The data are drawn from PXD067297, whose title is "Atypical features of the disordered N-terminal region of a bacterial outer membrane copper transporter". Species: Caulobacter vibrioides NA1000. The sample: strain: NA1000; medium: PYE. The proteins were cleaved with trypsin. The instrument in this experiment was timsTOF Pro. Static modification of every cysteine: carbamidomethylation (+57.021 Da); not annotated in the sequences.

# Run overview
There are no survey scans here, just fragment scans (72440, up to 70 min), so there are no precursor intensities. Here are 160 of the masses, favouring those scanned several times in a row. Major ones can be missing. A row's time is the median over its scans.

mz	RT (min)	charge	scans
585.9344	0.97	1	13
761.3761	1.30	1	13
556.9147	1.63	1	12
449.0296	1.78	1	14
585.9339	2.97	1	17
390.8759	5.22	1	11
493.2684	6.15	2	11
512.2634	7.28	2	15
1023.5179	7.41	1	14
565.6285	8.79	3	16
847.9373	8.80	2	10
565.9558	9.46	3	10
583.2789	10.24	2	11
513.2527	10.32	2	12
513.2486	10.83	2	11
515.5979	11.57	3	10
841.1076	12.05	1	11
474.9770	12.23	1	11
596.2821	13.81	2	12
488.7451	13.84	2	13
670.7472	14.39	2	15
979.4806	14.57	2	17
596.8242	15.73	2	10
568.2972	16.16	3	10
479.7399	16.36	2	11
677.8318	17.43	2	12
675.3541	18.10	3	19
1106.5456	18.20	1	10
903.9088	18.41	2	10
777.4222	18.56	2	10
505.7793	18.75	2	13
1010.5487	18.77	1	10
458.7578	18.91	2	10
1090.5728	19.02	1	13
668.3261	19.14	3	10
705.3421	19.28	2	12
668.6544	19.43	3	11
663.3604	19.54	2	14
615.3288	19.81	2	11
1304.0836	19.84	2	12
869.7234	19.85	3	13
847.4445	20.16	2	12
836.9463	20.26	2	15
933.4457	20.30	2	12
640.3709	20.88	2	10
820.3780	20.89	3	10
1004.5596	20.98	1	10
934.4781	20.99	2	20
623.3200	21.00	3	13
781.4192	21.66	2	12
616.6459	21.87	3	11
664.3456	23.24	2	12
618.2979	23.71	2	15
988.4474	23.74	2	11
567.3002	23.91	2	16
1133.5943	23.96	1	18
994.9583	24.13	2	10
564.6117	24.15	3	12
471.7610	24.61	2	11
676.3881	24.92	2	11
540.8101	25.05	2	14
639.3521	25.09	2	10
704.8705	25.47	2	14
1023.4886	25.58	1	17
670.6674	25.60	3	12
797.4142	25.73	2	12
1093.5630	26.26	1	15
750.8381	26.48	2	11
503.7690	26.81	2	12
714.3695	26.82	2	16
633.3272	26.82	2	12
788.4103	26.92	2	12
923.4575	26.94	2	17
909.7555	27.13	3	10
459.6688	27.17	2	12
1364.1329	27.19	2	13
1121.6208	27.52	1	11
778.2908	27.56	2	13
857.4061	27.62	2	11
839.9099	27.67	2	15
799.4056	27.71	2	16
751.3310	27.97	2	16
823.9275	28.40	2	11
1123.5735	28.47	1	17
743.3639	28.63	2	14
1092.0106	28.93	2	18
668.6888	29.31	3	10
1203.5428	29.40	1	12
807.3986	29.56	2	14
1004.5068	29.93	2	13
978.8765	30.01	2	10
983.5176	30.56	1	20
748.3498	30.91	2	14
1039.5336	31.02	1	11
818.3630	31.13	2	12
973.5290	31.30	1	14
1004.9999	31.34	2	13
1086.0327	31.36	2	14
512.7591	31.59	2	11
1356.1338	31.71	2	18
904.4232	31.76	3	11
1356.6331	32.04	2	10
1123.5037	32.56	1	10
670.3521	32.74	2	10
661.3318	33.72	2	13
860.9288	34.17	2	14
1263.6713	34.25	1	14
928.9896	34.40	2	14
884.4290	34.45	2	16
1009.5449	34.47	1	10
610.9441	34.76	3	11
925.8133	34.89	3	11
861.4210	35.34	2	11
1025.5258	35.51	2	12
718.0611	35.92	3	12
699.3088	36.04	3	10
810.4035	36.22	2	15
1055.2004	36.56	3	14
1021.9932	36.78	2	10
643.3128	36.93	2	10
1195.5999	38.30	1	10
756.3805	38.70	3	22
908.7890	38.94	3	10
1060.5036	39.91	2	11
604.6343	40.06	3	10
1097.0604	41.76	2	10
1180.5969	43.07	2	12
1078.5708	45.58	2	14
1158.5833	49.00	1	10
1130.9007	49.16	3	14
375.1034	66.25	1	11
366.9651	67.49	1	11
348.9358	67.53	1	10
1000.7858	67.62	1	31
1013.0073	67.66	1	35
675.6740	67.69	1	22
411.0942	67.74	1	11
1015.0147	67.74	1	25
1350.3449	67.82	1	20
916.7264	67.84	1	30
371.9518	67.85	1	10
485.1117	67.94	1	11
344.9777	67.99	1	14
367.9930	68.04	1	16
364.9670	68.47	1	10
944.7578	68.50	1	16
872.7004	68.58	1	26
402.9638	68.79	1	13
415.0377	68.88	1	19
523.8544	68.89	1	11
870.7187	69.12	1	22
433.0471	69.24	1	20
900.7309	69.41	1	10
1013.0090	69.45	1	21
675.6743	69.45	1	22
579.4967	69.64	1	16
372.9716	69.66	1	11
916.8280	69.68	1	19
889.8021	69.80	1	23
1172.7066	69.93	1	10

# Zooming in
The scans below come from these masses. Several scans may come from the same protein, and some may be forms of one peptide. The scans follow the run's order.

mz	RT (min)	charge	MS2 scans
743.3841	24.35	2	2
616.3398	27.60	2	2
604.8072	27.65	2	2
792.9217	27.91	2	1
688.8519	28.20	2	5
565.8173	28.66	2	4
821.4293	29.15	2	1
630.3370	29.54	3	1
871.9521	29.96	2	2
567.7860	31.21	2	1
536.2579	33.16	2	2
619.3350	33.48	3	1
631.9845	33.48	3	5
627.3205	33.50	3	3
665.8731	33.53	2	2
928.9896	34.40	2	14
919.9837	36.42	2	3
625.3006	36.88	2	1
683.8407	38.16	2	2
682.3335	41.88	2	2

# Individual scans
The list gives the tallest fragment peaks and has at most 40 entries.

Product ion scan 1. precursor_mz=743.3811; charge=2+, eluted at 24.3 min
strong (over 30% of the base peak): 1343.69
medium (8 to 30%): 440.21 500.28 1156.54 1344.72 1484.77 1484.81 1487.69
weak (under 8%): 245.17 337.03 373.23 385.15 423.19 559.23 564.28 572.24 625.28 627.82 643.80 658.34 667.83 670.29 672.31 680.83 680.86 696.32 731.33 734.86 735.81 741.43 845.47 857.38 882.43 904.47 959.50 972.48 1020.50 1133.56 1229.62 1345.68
Sequence: AAPINDYGAIQQPK (0.80)
Protein: TonB-dependent receptor (CCNA_01859, A0A0H3C8C8), if the peptide is right
Peak annotations: 440.21 [int(PIND)] | 500.28 [y4] | 564.28 [b6-H2O] | 741.43 [y7] | 1133.56 [y10] | 1229.62 [y11-NH3] | 1343.69 [y12]

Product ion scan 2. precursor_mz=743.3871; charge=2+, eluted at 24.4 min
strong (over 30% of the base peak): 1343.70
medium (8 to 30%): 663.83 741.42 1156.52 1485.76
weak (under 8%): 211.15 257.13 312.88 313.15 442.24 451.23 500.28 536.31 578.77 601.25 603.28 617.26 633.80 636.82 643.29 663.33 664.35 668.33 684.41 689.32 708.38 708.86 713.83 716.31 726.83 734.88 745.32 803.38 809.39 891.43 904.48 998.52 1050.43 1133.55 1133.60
Sequence: AAPINDYGAIQQPK (0.90)
Protein: TonB-dependent receptor (CCNA_01859, A0A0H3C8C8)
Peak annotations: 500.28 [y4] | 603.28 [int(PINDY)] | 663.83 [y12-NH3 2+] | 684.41 [y6] | 734.88 [precursor-NH3 2+] | 741.42 [y7] | 904.48 [y8] | 1133.55 [y10] | 1343.70 [y12] | 1485.76 [precursor]

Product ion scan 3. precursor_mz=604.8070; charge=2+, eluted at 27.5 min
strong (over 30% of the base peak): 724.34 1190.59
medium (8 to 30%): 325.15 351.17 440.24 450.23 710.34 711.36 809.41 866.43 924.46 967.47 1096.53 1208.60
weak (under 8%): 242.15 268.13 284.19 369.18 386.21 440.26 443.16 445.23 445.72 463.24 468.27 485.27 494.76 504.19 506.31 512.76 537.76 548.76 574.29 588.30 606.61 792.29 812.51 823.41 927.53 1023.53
Sequence: QGVTVYGNWGK (0.85)
Protein: TonB-dependent receptor (CCNA_01859, A0A0H3C8C8)
Peak annotations: 268.13 [b3-NH3] | 369.18 [b4-NH3] | 386.21 [b4] | 485.27 [b5] | 724.34 [y6] | 823.41 [y7] | 924.46 [y8] | 1023.53 [y9]

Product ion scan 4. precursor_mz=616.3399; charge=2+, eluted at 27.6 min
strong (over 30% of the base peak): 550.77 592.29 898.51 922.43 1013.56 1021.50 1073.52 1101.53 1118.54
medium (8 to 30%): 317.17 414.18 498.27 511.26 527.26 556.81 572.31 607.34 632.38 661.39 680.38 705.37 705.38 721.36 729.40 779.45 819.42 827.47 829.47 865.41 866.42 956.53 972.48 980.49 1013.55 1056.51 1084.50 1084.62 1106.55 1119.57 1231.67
Sequence: FSVAVRPAQGVT (0.99)
Protein: TonB-dependent receptor (CCNA_01859, A0A0H3C8C8)
Peak annotations: 498.27 [b10-H2O 2+] | 556.81 [b11 2+] | 572.31 [y6] | 607.34 [precursor-H2O 2+] | 827.47 [y8] | 898.51 [y9] | 956.53 [b9] | 1013.55 [b10] | 1084.62 [y11]

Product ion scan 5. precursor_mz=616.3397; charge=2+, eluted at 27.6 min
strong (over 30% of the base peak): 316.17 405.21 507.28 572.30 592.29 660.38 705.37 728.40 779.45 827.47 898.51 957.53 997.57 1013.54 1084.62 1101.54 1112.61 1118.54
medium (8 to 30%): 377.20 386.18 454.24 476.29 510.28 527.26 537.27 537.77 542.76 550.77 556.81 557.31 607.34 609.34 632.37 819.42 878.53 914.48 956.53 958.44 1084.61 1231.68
Same precursor as scan 4 and at about the same time. Recurring here: that scan's b9, b10, b11 2+, y6, y8, y9 and y11.
Sequence: FSVAVRPAQGVT (0.99)
Protein: TonB-dependent receptor (CCNA_01859, A0A0H3C8C8)
Peak annotations: 316.17 [b3-H2O] | 405.21 [b4] | 507.28 [b10 2+] | 556.81 [b11 2+] | 557.31 [b11 2+ M+1] | 572.30 [y6] | 607.34 [precursor-H2O 2+] | 660.38 [b6] | 728.40 [y7] | 827.47 [y8] | 898.51 [y9] | 956.53 [b9] | 997.57 [y10] | 1013.54 [b10] | 1084.61 [y11] | 1084.62 [a11] | 1112.61 [b11]

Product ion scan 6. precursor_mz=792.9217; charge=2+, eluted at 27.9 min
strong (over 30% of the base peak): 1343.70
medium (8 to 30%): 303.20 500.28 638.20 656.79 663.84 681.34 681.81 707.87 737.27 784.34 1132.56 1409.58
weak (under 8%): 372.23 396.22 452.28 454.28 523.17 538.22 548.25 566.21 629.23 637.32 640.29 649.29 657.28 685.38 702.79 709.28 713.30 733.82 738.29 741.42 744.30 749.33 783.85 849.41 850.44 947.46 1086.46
Compared with scan 2, the neutral mass is about 99.07 Da heavier. Shared peaks include scan 2's y4, y7 and y12.
Sequence: VAAPINDYGAIQQPK (0.90)
Protein: TonB-dependent receptor (CCNA_01859, A0A0H3C8C8)
Peak annotations: 372.23 [y3] | 396.22 [int(APIN)] | 452.28 [b5] | 500.28 [y4] | 663.84 [y12-NH3 2+] | 707.87 [y13 2+] | 741.42 [y7] | 1343.70 [y12]

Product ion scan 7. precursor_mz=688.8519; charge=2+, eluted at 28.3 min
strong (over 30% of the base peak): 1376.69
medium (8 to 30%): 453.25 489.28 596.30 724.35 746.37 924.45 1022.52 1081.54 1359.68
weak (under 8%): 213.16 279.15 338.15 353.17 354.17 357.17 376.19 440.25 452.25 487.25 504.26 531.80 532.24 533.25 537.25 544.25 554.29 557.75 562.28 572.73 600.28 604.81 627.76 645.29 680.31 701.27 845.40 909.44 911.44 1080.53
Compared with scan 3, the neutral mass is about 168.09 Da heavier. Recurring here: that scan's y6 and y8. Shifted by that mass: scan 3's b4 to 554.29 (b6 here).
Sequence: PAQGVTVYGNWGK (0.99)
Protein: TonB-dependent receptor (CCNA_01859, A0A0H3C8C8)
Peak annotations: 279.15 [b3-H2O] | 354.17 [b4] | 453.25 [b5] | 504.26 [y4] | 544.25 [y5-NH3] | 554.29 [b6] | 596.30 [y11-NH3 2+] | 604.81 [y11 2+] | 724.35 [y6] | 924.45 [y8] | 1376.69 [precursor]

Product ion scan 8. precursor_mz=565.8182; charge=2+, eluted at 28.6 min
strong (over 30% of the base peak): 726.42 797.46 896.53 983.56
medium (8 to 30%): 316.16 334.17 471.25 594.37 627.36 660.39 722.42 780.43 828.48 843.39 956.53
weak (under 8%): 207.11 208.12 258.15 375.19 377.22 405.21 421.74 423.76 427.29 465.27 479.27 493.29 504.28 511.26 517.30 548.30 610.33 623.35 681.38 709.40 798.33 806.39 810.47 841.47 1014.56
Compared with scan 5, the neutral mass is about 101.04 Da lighter. The peaks in common include scan 5's b4, b6 and b9. Moved by the same mass: that scan's y6 to 471.25 (y5 here), y7 to 627.36 (y6 here), y8 to 726.42 (y7 here), y9 to 797.46 (y8 here), y10 to 896.53 (y9 here).
Sequence: FSVAVRPAQGV (0.99)
Protein: TonB-dependent receptor (CCNA_01859, A0A0H3C8C8)
Peak annotations: 207.11 [a2] | 316.16 [b3-H2O] | 334.17 [b3] | 377.22 [a4] | 405.21 [b4] | 471.25 [y5] | 504.28 [b5] | 610.33 [y6-NH3] | 627.36 [y6] | 660.39 [b6] | 709.40 [y7-NH3] | 726.42 [y7] | 780.43 [y8-NH3] | 797.46 [y8] | 810.47 [b8-H2O] | 828.48 [b8] | 896.53 [y9] | 956.53 [b9] | 983.56 [y10]

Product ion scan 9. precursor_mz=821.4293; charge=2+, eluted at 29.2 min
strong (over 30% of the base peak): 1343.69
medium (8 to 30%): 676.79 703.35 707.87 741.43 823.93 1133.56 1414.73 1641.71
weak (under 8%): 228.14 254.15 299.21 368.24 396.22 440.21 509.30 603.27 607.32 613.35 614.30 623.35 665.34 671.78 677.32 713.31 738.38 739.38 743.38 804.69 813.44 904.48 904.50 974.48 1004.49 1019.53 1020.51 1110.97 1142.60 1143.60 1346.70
Against scan 6, this peptide measures about 57.02 Da heavier. The peaks in common include that scan's y7, y12 and y13 2+.
Sequence: GVAAPINDYGAIQQPK (0.99)
Protein: TonB-dependent receptor (CCNA_01859, A0A0H3C8C8)
Peak annotations: 228.14 [b3] | 396.22 [b5] | 440.21 [int(PIND)] | 623.35 [b7] | 707.87 [y13 2+] | 738.38 [b8] | 741.43 [y7] | 743.38 [y14 2+] | 904.48 [y8] | 1019.53 [y9] | 1133.56 [y10] | 1142.60 [b12] | 1143.60 [b12 M+1] | 1343.69 [y12] | 1414.73 [y13]

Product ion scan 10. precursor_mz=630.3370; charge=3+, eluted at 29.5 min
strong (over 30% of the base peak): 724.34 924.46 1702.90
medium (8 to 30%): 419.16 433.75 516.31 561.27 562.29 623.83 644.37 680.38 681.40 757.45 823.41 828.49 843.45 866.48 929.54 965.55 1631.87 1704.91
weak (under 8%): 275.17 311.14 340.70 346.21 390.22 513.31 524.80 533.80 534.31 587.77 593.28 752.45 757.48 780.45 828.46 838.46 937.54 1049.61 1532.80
Compared with scan 7, this peptide measures about 512.30 Da heavier. Shared peaks include scan 7's y6 and y8. Shifted by that mass: that scan's b4 to 866.48 (b9 here), b5 to 965.55 (b10 here).
Sequence: SVAVRPAQGVTVYGNWGK (0.99)
Protein: TonB-dependent receptor (CCNA_01859, A0A0H3C8C8)
Peak annotations: 390.22 [y3] | 433.75 [b9 2+] | 513.31 [b5] | 524.80 [b11-H2O 2+] | 533.80 [b11 2+] | 561.27 [y5] | 681.40 [b7] | 724.34 [y6] | 823.41 [y7] | 843.45 [b16 2+] | 866.48 [b9] | 924.46 [y8] | 965.55 [b10] | 1532.80 [y14] | 1631.87 [y15] | 1702.90 [y16]

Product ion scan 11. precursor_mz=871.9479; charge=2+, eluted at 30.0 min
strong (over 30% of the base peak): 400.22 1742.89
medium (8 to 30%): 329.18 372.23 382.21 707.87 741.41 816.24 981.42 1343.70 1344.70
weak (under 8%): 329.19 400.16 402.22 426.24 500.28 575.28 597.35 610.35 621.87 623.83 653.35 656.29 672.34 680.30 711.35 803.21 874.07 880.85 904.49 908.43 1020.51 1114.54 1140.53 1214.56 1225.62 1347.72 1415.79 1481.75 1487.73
Against scan 9, this peptide measures about 101.04 Da heavier. Shared peaks include scan 9's y7, y8, y12 and y13 2+.
Sequence: TGVAAPINDYGAIQQPK (0.90)
Protein: TonB-dependent receptor (CCNA_01859, A0A0H3C8C8)
Peak annotations: 329.19 [b4] | 372.23 [y3] | 382.21 [b5-H2O] | 400.22 [b5] | 500.28 [y4] | 610.35 [b7] | 623.83 [y11 2+] | 672.34 [y12 2+] | 707.87 [y13 2+] | 741.41 [y7] | 904.49 [y8] | 1225.62 [b13-H2O] | 1343.70 [y12] | 1344.70 [y12 M+1] | 1481.75 [b15-H2O]

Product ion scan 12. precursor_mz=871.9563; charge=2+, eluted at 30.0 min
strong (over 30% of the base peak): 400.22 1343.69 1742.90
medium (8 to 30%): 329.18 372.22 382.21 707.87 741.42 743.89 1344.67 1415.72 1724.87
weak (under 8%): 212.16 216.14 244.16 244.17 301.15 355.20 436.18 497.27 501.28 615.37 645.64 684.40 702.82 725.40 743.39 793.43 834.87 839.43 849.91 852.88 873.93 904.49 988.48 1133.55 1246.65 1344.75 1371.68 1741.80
Same precursor as scan 11 and at about the same time. The peaks in common include scan 11's b4, b5, y3, y7, y8, y12 and y13 2+.
Sequence: TGVAAPINDYGAIQQPK (0.99)
Protein: TonB-dependent receptor (CCNA_01859, A0A0H3C8C8)
Peak annotations: 244.17 [y2] | 329.18 [b4] | 355.20 [y3-NH3] | 372.22 [y3] | 382.21 [b5-H2O] | 400.22 [b5] | 497.27 [b6] | 684.40 [y6] | 707.87 [y13 2+] | 741.42 [y7] | 743.39 [y14 2+] | 743.89 [y14 2+ M+1] | 839.43 [b9] | 904.49 [y8] | 1133.55 [y10] | 1246.65 [y11] | 1343.69 [y12] | 1371.68 [b14] | 1742.90 [precursor]

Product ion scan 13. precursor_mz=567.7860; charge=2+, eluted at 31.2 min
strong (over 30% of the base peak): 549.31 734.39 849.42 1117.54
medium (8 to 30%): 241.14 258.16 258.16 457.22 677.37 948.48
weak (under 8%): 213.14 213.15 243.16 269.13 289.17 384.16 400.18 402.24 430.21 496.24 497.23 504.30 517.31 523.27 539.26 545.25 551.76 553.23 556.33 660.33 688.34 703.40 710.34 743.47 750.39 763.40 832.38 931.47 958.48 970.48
Sequence: WVDGQFLNR (0.99)
Protein: TonB-dependent receptor (CCNA_01859, A0A0H3C8C8)
Peak annotations: 258.16 [a2] | 400.18 [int(VDGQ)] | 402.24 [y3] | 549.31 [y4] | 677.37 [y5] | 734.39 [y6] | 832.38 [y7-NH3] | 849.42 [y7] | 948.48 [y8]

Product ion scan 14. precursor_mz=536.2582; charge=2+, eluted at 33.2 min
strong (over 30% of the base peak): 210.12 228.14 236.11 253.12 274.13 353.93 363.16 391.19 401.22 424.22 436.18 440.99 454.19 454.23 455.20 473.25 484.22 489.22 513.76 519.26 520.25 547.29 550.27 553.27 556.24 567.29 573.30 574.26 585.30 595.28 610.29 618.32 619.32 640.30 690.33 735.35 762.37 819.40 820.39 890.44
Sequence: SFQVGVGSGAY (0.99)
Protein: TonB-dependent receptor (CCNA_01859, A0A0H3C8C8)
Peak annotations: 253.12 [y2] | 363.16 [b3] | 436.18 [y5-H2O] | 454.19 [y5] | 519.26 [b5] | 553.27 [y6] | 610.29 [y7] | 618.32 [b6] | 762.37 [b8] | 819.40 [b9] | 820.39 [y9-NH3] | 890.44 [b10]

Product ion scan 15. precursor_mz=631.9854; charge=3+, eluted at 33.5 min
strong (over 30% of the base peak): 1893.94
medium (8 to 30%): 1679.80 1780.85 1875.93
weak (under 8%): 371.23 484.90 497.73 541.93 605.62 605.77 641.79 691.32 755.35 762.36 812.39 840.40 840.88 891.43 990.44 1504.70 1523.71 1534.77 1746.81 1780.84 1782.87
Sequence: LTGVAAPINDYGAIQQPK with a potassium ion in place of a proton (+37.956 Da); the site is not settled (0.40)
Protein: TonB-dependent receptor (CCNA_01859, A0A0H3C8C8), if the peptide is right
Peak annotations: 371.23 [b4] | 691.32 [y12 2+] | 762.36 [y14 2+] | 840.40 [y16 2+] | 990.44 [b10] | 1504.70 [b15-H2O] | 1523.71 [y14] | 1679.80 [y16] | 1780.85 [y17] | 1893.94 [precursor]

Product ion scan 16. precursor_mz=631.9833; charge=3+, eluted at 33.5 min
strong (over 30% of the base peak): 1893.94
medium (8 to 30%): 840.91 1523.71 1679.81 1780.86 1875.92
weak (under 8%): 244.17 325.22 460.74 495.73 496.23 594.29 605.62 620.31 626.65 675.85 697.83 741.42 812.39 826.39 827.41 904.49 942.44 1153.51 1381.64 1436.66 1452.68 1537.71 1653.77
Sequence: LTGVAAPINDYGAIQQPK and a calcium ion in place of two protons (+37.947 Da), position not fixed by the fragments (0.40)
Protein: TonB-dependent receptor (CCNA_01859, A0A0H3C8C8), if the peptide is right
Peak annotations: 244.17 [y2] | 594.29 [y17 3+] | 741.42 [y7] | 904.49 [y8] | 1153.51 [b11] | 1381.64 [y12] | 1452.68 [y13] | 1523.71 [y14] | 1679.81 [y16] | 1780.86 [y17] | 1893.94 [precursor]

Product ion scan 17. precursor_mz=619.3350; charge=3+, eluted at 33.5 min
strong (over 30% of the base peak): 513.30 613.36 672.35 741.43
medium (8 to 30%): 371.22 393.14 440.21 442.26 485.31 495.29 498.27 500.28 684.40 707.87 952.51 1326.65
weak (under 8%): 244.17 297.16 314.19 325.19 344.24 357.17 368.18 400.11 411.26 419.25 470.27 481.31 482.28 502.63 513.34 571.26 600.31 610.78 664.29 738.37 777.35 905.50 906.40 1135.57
Compared with scan 12, the neutral mass is about 113.09 Da heavier. The peaks in common include that scan's y2, y6, y7 and y13 2+. Moved by the same mass: scan 12's b4 to 442.26 (b5 here), b5 to 513.30 (b6 here), b9 to 952.51 (b10 here).
Sequence: LTGVAAPINDYGAIQQPK (0.90)
Protein: TonB-dependent receptor (CCNA_01859, A0A0H3C8C8)
Peak annotations: 244.17 [y2] | 325.19 [int(PIN)] | 371.22 [y7 2+] | 393.14 [int(NDY)] | 440.21 [int(PIND)] | 442.26 [b5] | 485.31 [a6] | 495.29 [b6-H2O] | 500.28 [y4] | 513.30 [b6] | 613.36 [y5] | 672.35 [y12 2+] | 684.40 [y6] | 707.87 [y13 2+] | 741.43 [y7] | 952.51 [b10] | 1326.65 [y12-NH3]

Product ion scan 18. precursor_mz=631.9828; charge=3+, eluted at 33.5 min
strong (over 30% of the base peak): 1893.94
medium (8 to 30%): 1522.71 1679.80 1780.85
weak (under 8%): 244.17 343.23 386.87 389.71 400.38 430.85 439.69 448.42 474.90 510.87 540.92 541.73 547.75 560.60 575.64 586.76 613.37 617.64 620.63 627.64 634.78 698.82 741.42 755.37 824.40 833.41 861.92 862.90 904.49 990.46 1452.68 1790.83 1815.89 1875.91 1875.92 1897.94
Sequence: LTGVAAPINDYGAIQQPK with a calcium ion in place of two protons (+37.947 Da) (unlocalised) (0.40)
Protein: TonB-dependent receptor (CCNA_01859, A0A0H3C8C8), if the peptide is right
Peak annotations: 560.60 [y16 3+] | 613.37 [y5] | 741.42 [y7] | 904.49 [y8] | 990.46 [b10] | 1452.68 [y13] | 1522.71 [b15] | 1679.80 [y16] | 1780.85 [y17] | 1893.94 [precursor]

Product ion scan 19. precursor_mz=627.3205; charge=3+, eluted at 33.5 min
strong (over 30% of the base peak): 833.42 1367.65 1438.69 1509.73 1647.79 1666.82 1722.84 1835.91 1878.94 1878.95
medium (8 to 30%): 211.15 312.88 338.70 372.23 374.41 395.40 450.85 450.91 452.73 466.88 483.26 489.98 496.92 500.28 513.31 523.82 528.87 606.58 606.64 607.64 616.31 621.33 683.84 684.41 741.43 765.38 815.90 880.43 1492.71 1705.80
Sequence: LTGVAAPINDYGAIQQPK + an aluminium ion in place of three protons (+23.958 Da) (site open) (0.40)
Protein: TonB-dependent receptor (CCNA_01859, A0A0H3C8C8), if the peptide is right
Peak annotations: 372.23 [y3] | 483.26 [y4-NH3] | 500.28 [y4] | 513.31 [b6] | 621.33 [precursor-H2O 3+] | 684.41 [y6] | 741.43 [y7] | 833.42 [y16 2+] | 1367.65 [y12] | 1438.69 [y13] | 1492.71 [y14-NH3] | 1509.73 [y14] | 1647.79 [y16-H2O]

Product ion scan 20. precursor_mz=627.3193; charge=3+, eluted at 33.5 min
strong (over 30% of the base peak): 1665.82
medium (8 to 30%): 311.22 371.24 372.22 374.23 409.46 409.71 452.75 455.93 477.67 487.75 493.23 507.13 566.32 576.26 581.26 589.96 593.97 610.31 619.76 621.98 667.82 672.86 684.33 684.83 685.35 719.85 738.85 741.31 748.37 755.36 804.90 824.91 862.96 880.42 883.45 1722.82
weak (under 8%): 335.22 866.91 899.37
Sequence: LTGVAAPINDYGAIQQPK, carrying an aluminium ion in place of three protons (+23.958 Da) at an undetermined site (0.40)
Protein: TonB-dependent receptor (CCNA_01859, A0A0H3C8C8), if the peptide is right
Peak annotations: 372.22 [y3] | 452.75 [y8 2+] | 684.33 [y12 2+] | 719.85 [y13 2+] | 755.36 [y14 2+] | 804.90 [y15 2+] | 824.91 [y16-NH3 2+] | 1665.82 [y16]

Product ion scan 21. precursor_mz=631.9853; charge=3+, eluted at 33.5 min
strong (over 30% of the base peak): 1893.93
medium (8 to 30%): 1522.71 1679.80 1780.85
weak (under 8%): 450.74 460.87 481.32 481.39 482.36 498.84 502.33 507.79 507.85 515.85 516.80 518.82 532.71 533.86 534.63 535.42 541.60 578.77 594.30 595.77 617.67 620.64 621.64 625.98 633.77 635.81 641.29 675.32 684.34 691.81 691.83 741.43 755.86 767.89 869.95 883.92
Sequence: none found

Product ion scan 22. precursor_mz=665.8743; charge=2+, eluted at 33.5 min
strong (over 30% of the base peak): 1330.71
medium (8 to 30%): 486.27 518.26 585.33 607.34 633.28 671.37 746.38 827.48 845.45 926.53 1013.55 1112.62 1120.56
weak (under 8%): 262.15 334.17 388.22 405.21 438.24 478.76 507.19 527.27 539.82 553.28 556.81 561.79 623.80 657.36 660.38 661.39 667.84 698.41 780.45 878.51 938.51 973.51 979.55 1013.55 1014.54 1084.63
Relative to scan 4, this peptide measures about 99.07 Da heavier. Shared peaks include that scan's b10 and b11 2+. Shifted by that mass: that scan's y6 to 671.37 (y7 here), y8 to 926.53 (y9 here).
Sequence: FSVAVRPAQGVTV (0.99)
Protein: TonB-dependent receptor (CCNA_01859, A0A0H3C8C8)
Peak annotations: 334.17 [b3] | 405.21 [b4] | 478.76 [b9 2+] | 486.27 [b5-H2O] | 539.82 [y11-H2O 2+] | 556.81 [b11 2+] | 607.34 [b12 2+] | 657.36 [precursor-NH3 2+] | 660.38 [b6] | 671.37 [y7] | 827.48 [y8] | 926.53 [y9] | 938.51 [b9-H2O] | 979.55 [y10-H2O] | 1013.55 [b10] | 1112.62 [b11]

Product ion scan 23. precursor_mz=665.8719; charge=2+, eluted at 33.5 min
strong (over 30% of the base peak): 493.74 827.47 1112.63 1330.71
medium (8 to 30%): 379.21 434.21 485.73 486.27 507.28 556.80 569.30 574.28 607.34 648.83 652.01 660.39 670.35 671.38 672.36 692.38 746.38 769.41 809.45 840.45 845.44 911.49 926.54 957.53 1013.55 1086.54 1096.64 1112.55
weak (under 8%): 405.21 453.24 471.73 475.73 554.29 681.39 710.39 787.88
The same precursor as scan 22 and at about the same time. Recurring here: that scan's b4, b6, b10, b11, b12 2+, y7, y8 and y9.
Sequence: FSVAVRPAQGVTV (0.99)
Protein: TonB-dependent receptor (CCNA_01859, A0A0H3C8C8)
Peak annotations: 379.21 [b7 2+] | 405.21 [b4] | 453.24 [int(PAQGV)] | 486.27 [b5-H2O] | 507.28 [b10 2+] | 554.29 [int(PAQGVT)] | 607.34 [b12 2+] | 660.39 [b6] | 671.38 [y7] | 809.45 [y8-H2O] | 827.47 [y8] | 926.54 [y9] | 1013.55 [b10] | 1096.64 [y11] | 1112.63 [b11]

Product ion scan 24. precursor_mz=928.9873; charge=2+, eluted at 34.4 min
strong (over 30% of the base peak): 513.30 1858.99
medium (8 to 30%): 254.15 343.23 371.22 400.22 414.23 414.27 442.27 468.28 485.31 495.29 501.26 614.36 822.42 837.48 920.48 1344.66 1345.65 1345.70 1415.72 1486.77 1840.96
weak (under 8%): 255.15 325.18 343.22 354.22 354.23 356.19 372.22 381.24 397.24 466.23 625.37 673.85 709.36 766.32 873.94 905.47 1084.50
Against scan 17, the neutral mass is about 0.98 Da heavier. Recurring here: scan 17's b5 and b6. Shifted by that mass: that scan's y4 to 501.26.
Sequence: LTGVAAPINDYGAIQ(deam)QPK (0.80); or LTGVAAPINDYGAIQQ(deam)PK (0.10)
Positional isomers that this scan does not fully resolve.
Protein: TonB-dependent receptor (CCNA_01859, A0A0H3C8C8)
Peak annotations for the first candidate: 254.15 [b3-H2O] | 343.23 [a4] | 371.22 [b4] | 414.27 [a5] | 442.27 [b5] | 485.31 [a6] | 495.29 [b6-H2O] | 501.26 [y4] | 513.30 [b6] | 614.36 [y5] | 837.48 [b9] | 905.47 [y8] | 920.48 [precursor-NH3 2+] | 1344.66 [y12] | 1415.72 [y13] | 1486.77 [y14]

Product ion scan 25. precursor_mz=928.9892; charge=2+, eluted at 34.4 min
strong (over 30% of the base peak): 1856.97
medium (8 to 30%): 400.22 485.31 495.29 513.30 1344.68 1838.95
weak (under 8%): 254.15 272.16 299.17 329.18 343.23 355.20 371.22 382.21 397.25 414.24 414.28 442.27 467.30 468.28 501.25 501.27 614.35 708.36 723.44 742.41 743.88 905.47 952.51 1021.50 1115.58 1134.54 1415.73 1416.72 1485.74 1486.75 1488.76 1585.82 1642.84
Against scan 17, the neutral mass is about 0.98 Da heavier. Shared peaks include that scan's b5, b6 and b10. Moved by the same mass, divided by the ion's charge: scan 17's y4 to 501.27, y5 to 614.35, y7 to 742.41, y13 2+ to 708.36.
Sequence: LTGVAAPINDYGAIQ(deam)QPK (0.75); or LTGVAAPINDYGAIQQ(deam)PK (0.25)
Positional isomers that this scan does not fully resolve.
Protein: TonB-dependent receptor (CCNA_01859, A0A0H3C8C8)
Peak annotations for the first candidate: 254.15 [b3-H2O] | 272.16 [b3] | 299.17 [int(GVAA)] | 329.18 [int(TGVA)] | 343.23 [a4] | 355.20 [y3-NH3] | 371.22 [b4] | 442.27 [b5] | 485.31 [a6] | 495.29 [b6-H2O] | 501.27 [y4] | 513.30 [b6] | 614.35 [y5] | 708.36 [y13 2+] | 723.44 [b8] | 742.41 [y7] | 743.88 [y14 2+] | 905.47 [y8] | 952.51 [b10] | 1115.58 [b11] | 1134.54 [y10] | 1344.68 [y12] | 1415.73 [y13] | 1416.72 [y13 M+1] | 1485.74 [b15] | 1486.75 [y14] | 1585.82 [y15] | 1642.84 [y16] | 1856.97 [precursor]

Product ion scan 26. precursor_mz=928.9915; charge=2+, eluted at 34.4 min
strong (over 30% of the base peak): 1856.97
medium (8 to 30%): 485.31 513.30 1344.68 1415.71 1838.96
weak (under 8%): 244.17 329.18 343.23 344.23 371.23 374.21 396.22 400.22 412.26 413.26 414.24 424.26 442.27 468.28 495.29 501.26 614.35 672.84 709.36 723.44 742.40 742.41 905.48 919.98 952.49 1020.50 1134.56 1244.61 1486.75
Against scan 17, this peptide measures about 0.99 Da heavier. The peaks in common include that scan's b5, b6, b10 and y2. Moved by the same mass, divided by the ion's charge: that scan's y4 to 501.26, y5 to 614.35, y7 to 742.41, y12 2+ to 672.84.
Sequence: LTGVAAPINDYGAIQ(deam)QPK (0.55); or LTGVAAPINDYGAIQQ(deam)PK (0.45)
Positional isomers that this scan does not fully resolve.
Protein: TonB-dependent receptor (CCNA_01859, A0A0H3C8C8)
Peak annotations for the first candidate: 244.17 [y2] | 329.18 [int(TGVA)] | 343.23 [a4] | 371.23 [b4] | 396.22 [int(APIN)] | 424.26 [b5-H2O] | 442.27 [b5] | 485.31 [a6] | 495.29 [b6-H2O] | 501.26 [y4] | 513.30 [b6] | 614.35 [y5] | 672.84 [y12 2+] | 723.44 [b8] | 742.41 [y7] | 905.48 [y8] | 919.98 [precursor-H2O 2+] | 952.49 [b10] | 1020.50 [y9] | 1134.56 [y10] | 1344.68 [y12] | 1415.71 [y13] | 1486.75 [y14] | 1856.97 [precursor]

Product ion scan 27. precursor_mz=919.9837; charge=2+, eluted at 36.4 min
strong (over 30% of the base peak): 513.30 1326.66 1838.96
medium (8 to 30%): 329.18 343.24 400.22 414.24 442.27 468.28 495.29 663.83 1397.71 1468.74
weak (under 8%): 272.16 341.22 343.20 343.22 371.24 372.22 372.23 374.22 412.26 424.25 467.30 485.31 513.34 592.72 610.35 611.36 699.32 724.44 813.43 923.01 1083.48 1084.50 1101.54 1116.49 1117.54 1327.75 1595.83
Sequence: LTGVAAPIN(-nh3)DYGAIQQPK (0.25); or LTGVAAPINDYGAIQ(-nh3)QPK (0.10)
Positional isomers that this scan does not fully resolve.
Protein: TonB-dependent receptor (CCNA_01859, A0A0H3C8C8), if the peptide is right
Peak annotations for the first candidate: 272.16 [b3] | 329.18 [int(TGVA)] | 343.24 [a4] | 371.24 [b4] | 372.22 [y3] | 424.25 [b5-H2O] | 442.27 [b5] | 485.31 [a6] | 495.29 [b6-H2O] | 513.30 [b6] | 610.35 [b7] | 663.83 [y12 2+] | 1326.66 [y12] | 1397.71 [y13] | 1468.74 [y14] | 1595.83 [b16] | 1838.96 [precursor]

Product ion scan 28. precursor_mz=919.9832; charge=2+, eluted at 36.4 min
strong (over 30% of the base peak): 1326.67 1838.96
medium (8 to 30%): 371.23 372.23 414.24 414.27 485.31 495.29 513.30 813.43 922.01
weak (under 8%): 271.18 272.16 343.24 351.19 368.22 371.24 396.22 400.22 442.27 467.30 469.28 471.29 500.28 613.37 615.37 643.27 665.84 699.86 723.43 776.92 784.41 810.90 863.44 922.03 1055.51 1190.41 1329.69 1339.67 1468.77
Compared with scan 17, the neutral mass is about 17.03 Da lighter. Shared peaks include scan 17's b5, b6, y4 and y5.
Sequence: LTGVAAPIN(-nh3)DYGAIQQPK (0.70)
Protein: TonB-dependent receptor (CCNA_01859, A0A0H3C8C8), if the peptide is right
Peak annotations: 272.16 [b3] | 343.24 [a4] | 371.23 [b4] | 372.23 [y3] | 414.27 [a5] | 442.27 [b5] | 485.31 [a6] | 495.29 [b6-H2O] | 500.28 [y4] | 513.30 [b6] | 613.37 [y5] | 723.43 [b8] | 784.41 [y15 2+] | 863.44 [y17 2+] | 1326.67 [y12] | 1339.67 [b14] | 1468.77 [y14] | 1838.96 [precursor]

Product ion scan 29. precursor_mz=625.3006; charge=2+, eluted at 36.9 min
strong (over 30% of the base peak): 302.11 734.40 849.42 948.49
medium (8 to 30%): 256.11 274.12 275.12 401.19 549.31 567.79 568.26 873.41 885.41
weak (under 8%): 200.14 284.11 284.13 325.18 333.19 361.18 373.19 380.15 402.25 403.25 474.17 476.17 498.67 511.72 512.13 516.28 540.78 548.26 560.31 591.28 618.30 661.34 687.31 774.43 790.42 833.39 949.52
Against scan 13, this peptide measures about 115.03 Da heavier. The peaks in common include that scan's y3, y4, y6, y7 and y8.
Sequence: DWVDGQFLNR (0.99)
Protein: TonB-dependent receptor (CCNA_01859, A0A0H3C8C8)
Peak annotations: 274.12 [a2] | 284.11 [b2-H2O] | 302.11 [b2] | 373.19 [a3] | 401.19 [b3] | 402.25 [y3] | 549.31 [y4] | 567.79 [y9 2+] | 734.40 [y6] | 849.42 [y7] | 948.49 [y8]

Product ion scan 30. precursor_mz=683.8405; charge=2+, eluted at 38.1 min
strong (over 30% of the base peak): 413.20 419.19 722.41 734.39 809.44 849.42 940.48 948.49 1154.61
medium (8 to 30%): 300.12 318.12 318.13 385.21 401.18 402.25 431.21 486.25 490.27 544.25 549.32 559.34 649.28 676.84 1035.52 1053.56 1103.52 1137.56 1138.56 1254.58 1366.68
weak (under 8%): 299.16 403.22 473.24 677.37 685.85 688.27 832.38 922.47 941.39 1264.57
Compared with scan 29, the neutral mass is about 117.08 Da heavier. Shared peaks include scan 29's y3, y4, y6, y7 and y8. Moved by the same mass: that scan's b2 to 419.19 (b3 here).
Sequence: IDW(kyn)VDGQFLNR (0.90)
Protein: TonB-dependent receptor (CCNA_01859, A0A0H3C8C8)
Peak annotations: 401.18 [b3-H2O] | 402.25 [y3] | 419.19 [b3] | 549.32 [y4] | 677.37 [y5] | 734.39 [y6] | 832.38 [y7-NH3] | 849.42 [y7] | 948.49 [y8] | 1138.56 [y9] | 1366.68 [precursor]

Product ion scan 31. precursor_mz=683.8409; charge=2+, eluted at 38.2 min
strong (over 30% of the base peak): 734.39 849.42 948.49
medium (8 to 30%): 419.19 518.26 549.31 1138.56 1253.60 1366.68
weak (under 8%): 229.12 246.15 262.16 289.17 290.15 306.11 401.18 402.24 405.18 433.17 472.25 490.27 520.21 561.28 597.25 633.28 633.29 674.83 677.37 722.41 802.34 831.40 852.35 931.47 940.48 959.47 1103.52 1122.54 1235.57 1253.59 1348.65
Same precursor as scan 30 and at about the same time. Recurring here: scan 30's b3, y3, y4, y5, y6, y7, y8 and y9.
Sequence: IDW(kyn)VDGQFLNR (0.90)
Protein: TonB-dependent receptor (CCNA_01859, A0A0H3C8C8)
Peak annotations: 229.12 [b2] | 306.11 [int(DW(kyn))] | 401.18 [b3-H2O] | 402.24 [y3] | 419.19 [b3] | 518.26 [b4] | 520.21 [int(DW(kyn)VD)] | 549.31 [y4] | 561.28 [y9-NH3 2+] | 633.29 [b5] | 674.83 [precursor-H2O 2+] | 677.37 [y5] | 734.39 [y6] | 849.42 [y7] | 931.47 [y8-NH3] | 948.49 [y8] | 1138.56 [y9] | 1235.57 [y10-H2O] | 1253.59 [y10] | 1366.68 [precursor]

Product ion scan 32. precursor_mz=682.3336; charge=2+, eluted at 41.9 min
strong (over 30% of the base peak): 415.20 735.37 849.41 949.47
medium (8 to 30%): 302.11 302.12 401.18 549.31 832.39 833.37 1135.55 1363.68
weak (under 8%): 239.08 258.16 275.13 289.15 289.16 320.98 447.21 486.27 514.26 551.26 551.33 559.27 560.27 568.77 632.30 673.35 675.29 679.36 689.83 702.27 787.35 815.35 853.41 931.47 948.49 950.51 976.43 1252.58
Sequence: IDWVDGQ(deam)FLNR (0.98)
Protein: TonB-dependent receptor (CCNA_01859, A0A0H3C8C8)
Peak annotations: 289.16 [y2] | 401.18 [int(DWV)] | 415.20 [b3] | 486.27 [a4] | 514.26 [b4] | 549.31 [y4] | 559.27 [y9-H2O 2+] | 735.37 [y6] | 815.35 [b7] | 832.39 [y7-H2O] | 833.37 [y7-NH3] | 931.47 [y8-H2O] | 949.47 [y8] | 1135.55 [y9]

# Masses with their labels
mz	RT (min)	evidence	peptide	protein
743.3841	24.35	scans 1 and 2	AAPINDYGAIQQPK	TonB-dependent receptor (A0A0H3C8C8)
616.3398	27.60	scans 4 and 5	FSVAVRPAQGVT	TonB-dependent receptor (A0A0H3C8C8)
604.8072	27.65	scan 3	QGVTVYGNWGK	TonB-dependent receptor (A0A0H3C8C8)
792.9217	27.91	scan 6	VAAPINDYGAIQQPK	TonB-dependent receptor (A0A0H3C8C8)
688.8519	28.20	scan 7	PAQGVTVYGNWGK	TonB-dependent receptor (A0A0H3C8C8)
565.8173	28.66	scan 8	FSVAVRPAQGV	TonB-dependent receptor (A0A0H3C8C8)
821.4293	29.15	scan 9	GVAAPINDYGAIQQPK	TonB-dependent receptor (A0A0H3C8C8)
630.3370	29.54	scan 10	SVAVRPAQGVTVYGNWGK	TonB-dependent receptor (A0A0H3C8C8)
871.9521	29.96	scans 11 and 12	TGVAAPINDYGAIQQPK	TonB-dependent receptor (A0A0H3C8C8)
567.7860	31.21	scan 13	WVDGQFLNR	TonB-dependent receptor (A0A0H3C8C8)
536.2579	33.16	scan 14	SFQVGVGSGAY	TonB-dependent receptor (A0A0H3C8C8)
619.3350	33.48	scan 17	LTGVAAPINDYGAIQQPK	TonB-dependent receptor (A0A0H3C8C8)
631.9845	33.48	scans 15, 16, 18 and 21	LTGVAAPINDYGAIQQPK with a calcium ion in place of two protons (+37.947 Da) (unlocalised) (only a guess)	TonB-dependent receptor (A0A0H3C8C8), if the peptide is right
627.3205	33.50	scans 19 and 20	LTGVAAPINDYGAIQQPK, carrying an aluminium ion in place of three protons (+23.958 Da) at an undetermined site (only a guess)	TonB-dependent receptor (A0A0H3C8C8), if the peptide is right
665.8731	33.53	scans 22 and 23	FSVAVRPAQGVTV	TonB-dependent receptor (A0A0H3C8C8)
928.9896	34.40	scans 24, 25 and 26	LTGVAAPINDYGAIQ(deam)QPK (site uncertain)	TonB-dependent receptor (A0A0H3C8C8)
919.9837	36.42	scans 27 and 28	LTGVAAPIN(-nh3)DYGAIQQPK (uncertain)	TonB-dependent receptor (A0A0H3C8C8), if the peptide is right
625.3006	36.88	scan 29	DWVDGQFLNR	TonB-dependent receptor (A0A0H3C8C8)
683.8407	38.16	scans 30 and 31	IDW(kyn)VDGQFLNR	TonB-dependent receptor (A0A0H3C8C8)
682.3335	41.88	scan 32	IDWVDGQ(deam)FLNR	TonB-dependent receptor (A0A0H3C8C8)

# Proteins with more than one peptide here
- Scans 2, 3, 4, 5, 6, 7, 8, 9, 10, 11, 12, 13, 14, 17, 22, 23, 24, 25, 26, 29, 30, 31 and 32: 15 peptides of TonB-dependent receptor (CCNA_01859, A0A0H3C8C8). These scans cover residues 410-468 of its 677 residues. Scans 1, 15, 16, 18, 19, 20, 27 and 28 may belong here too.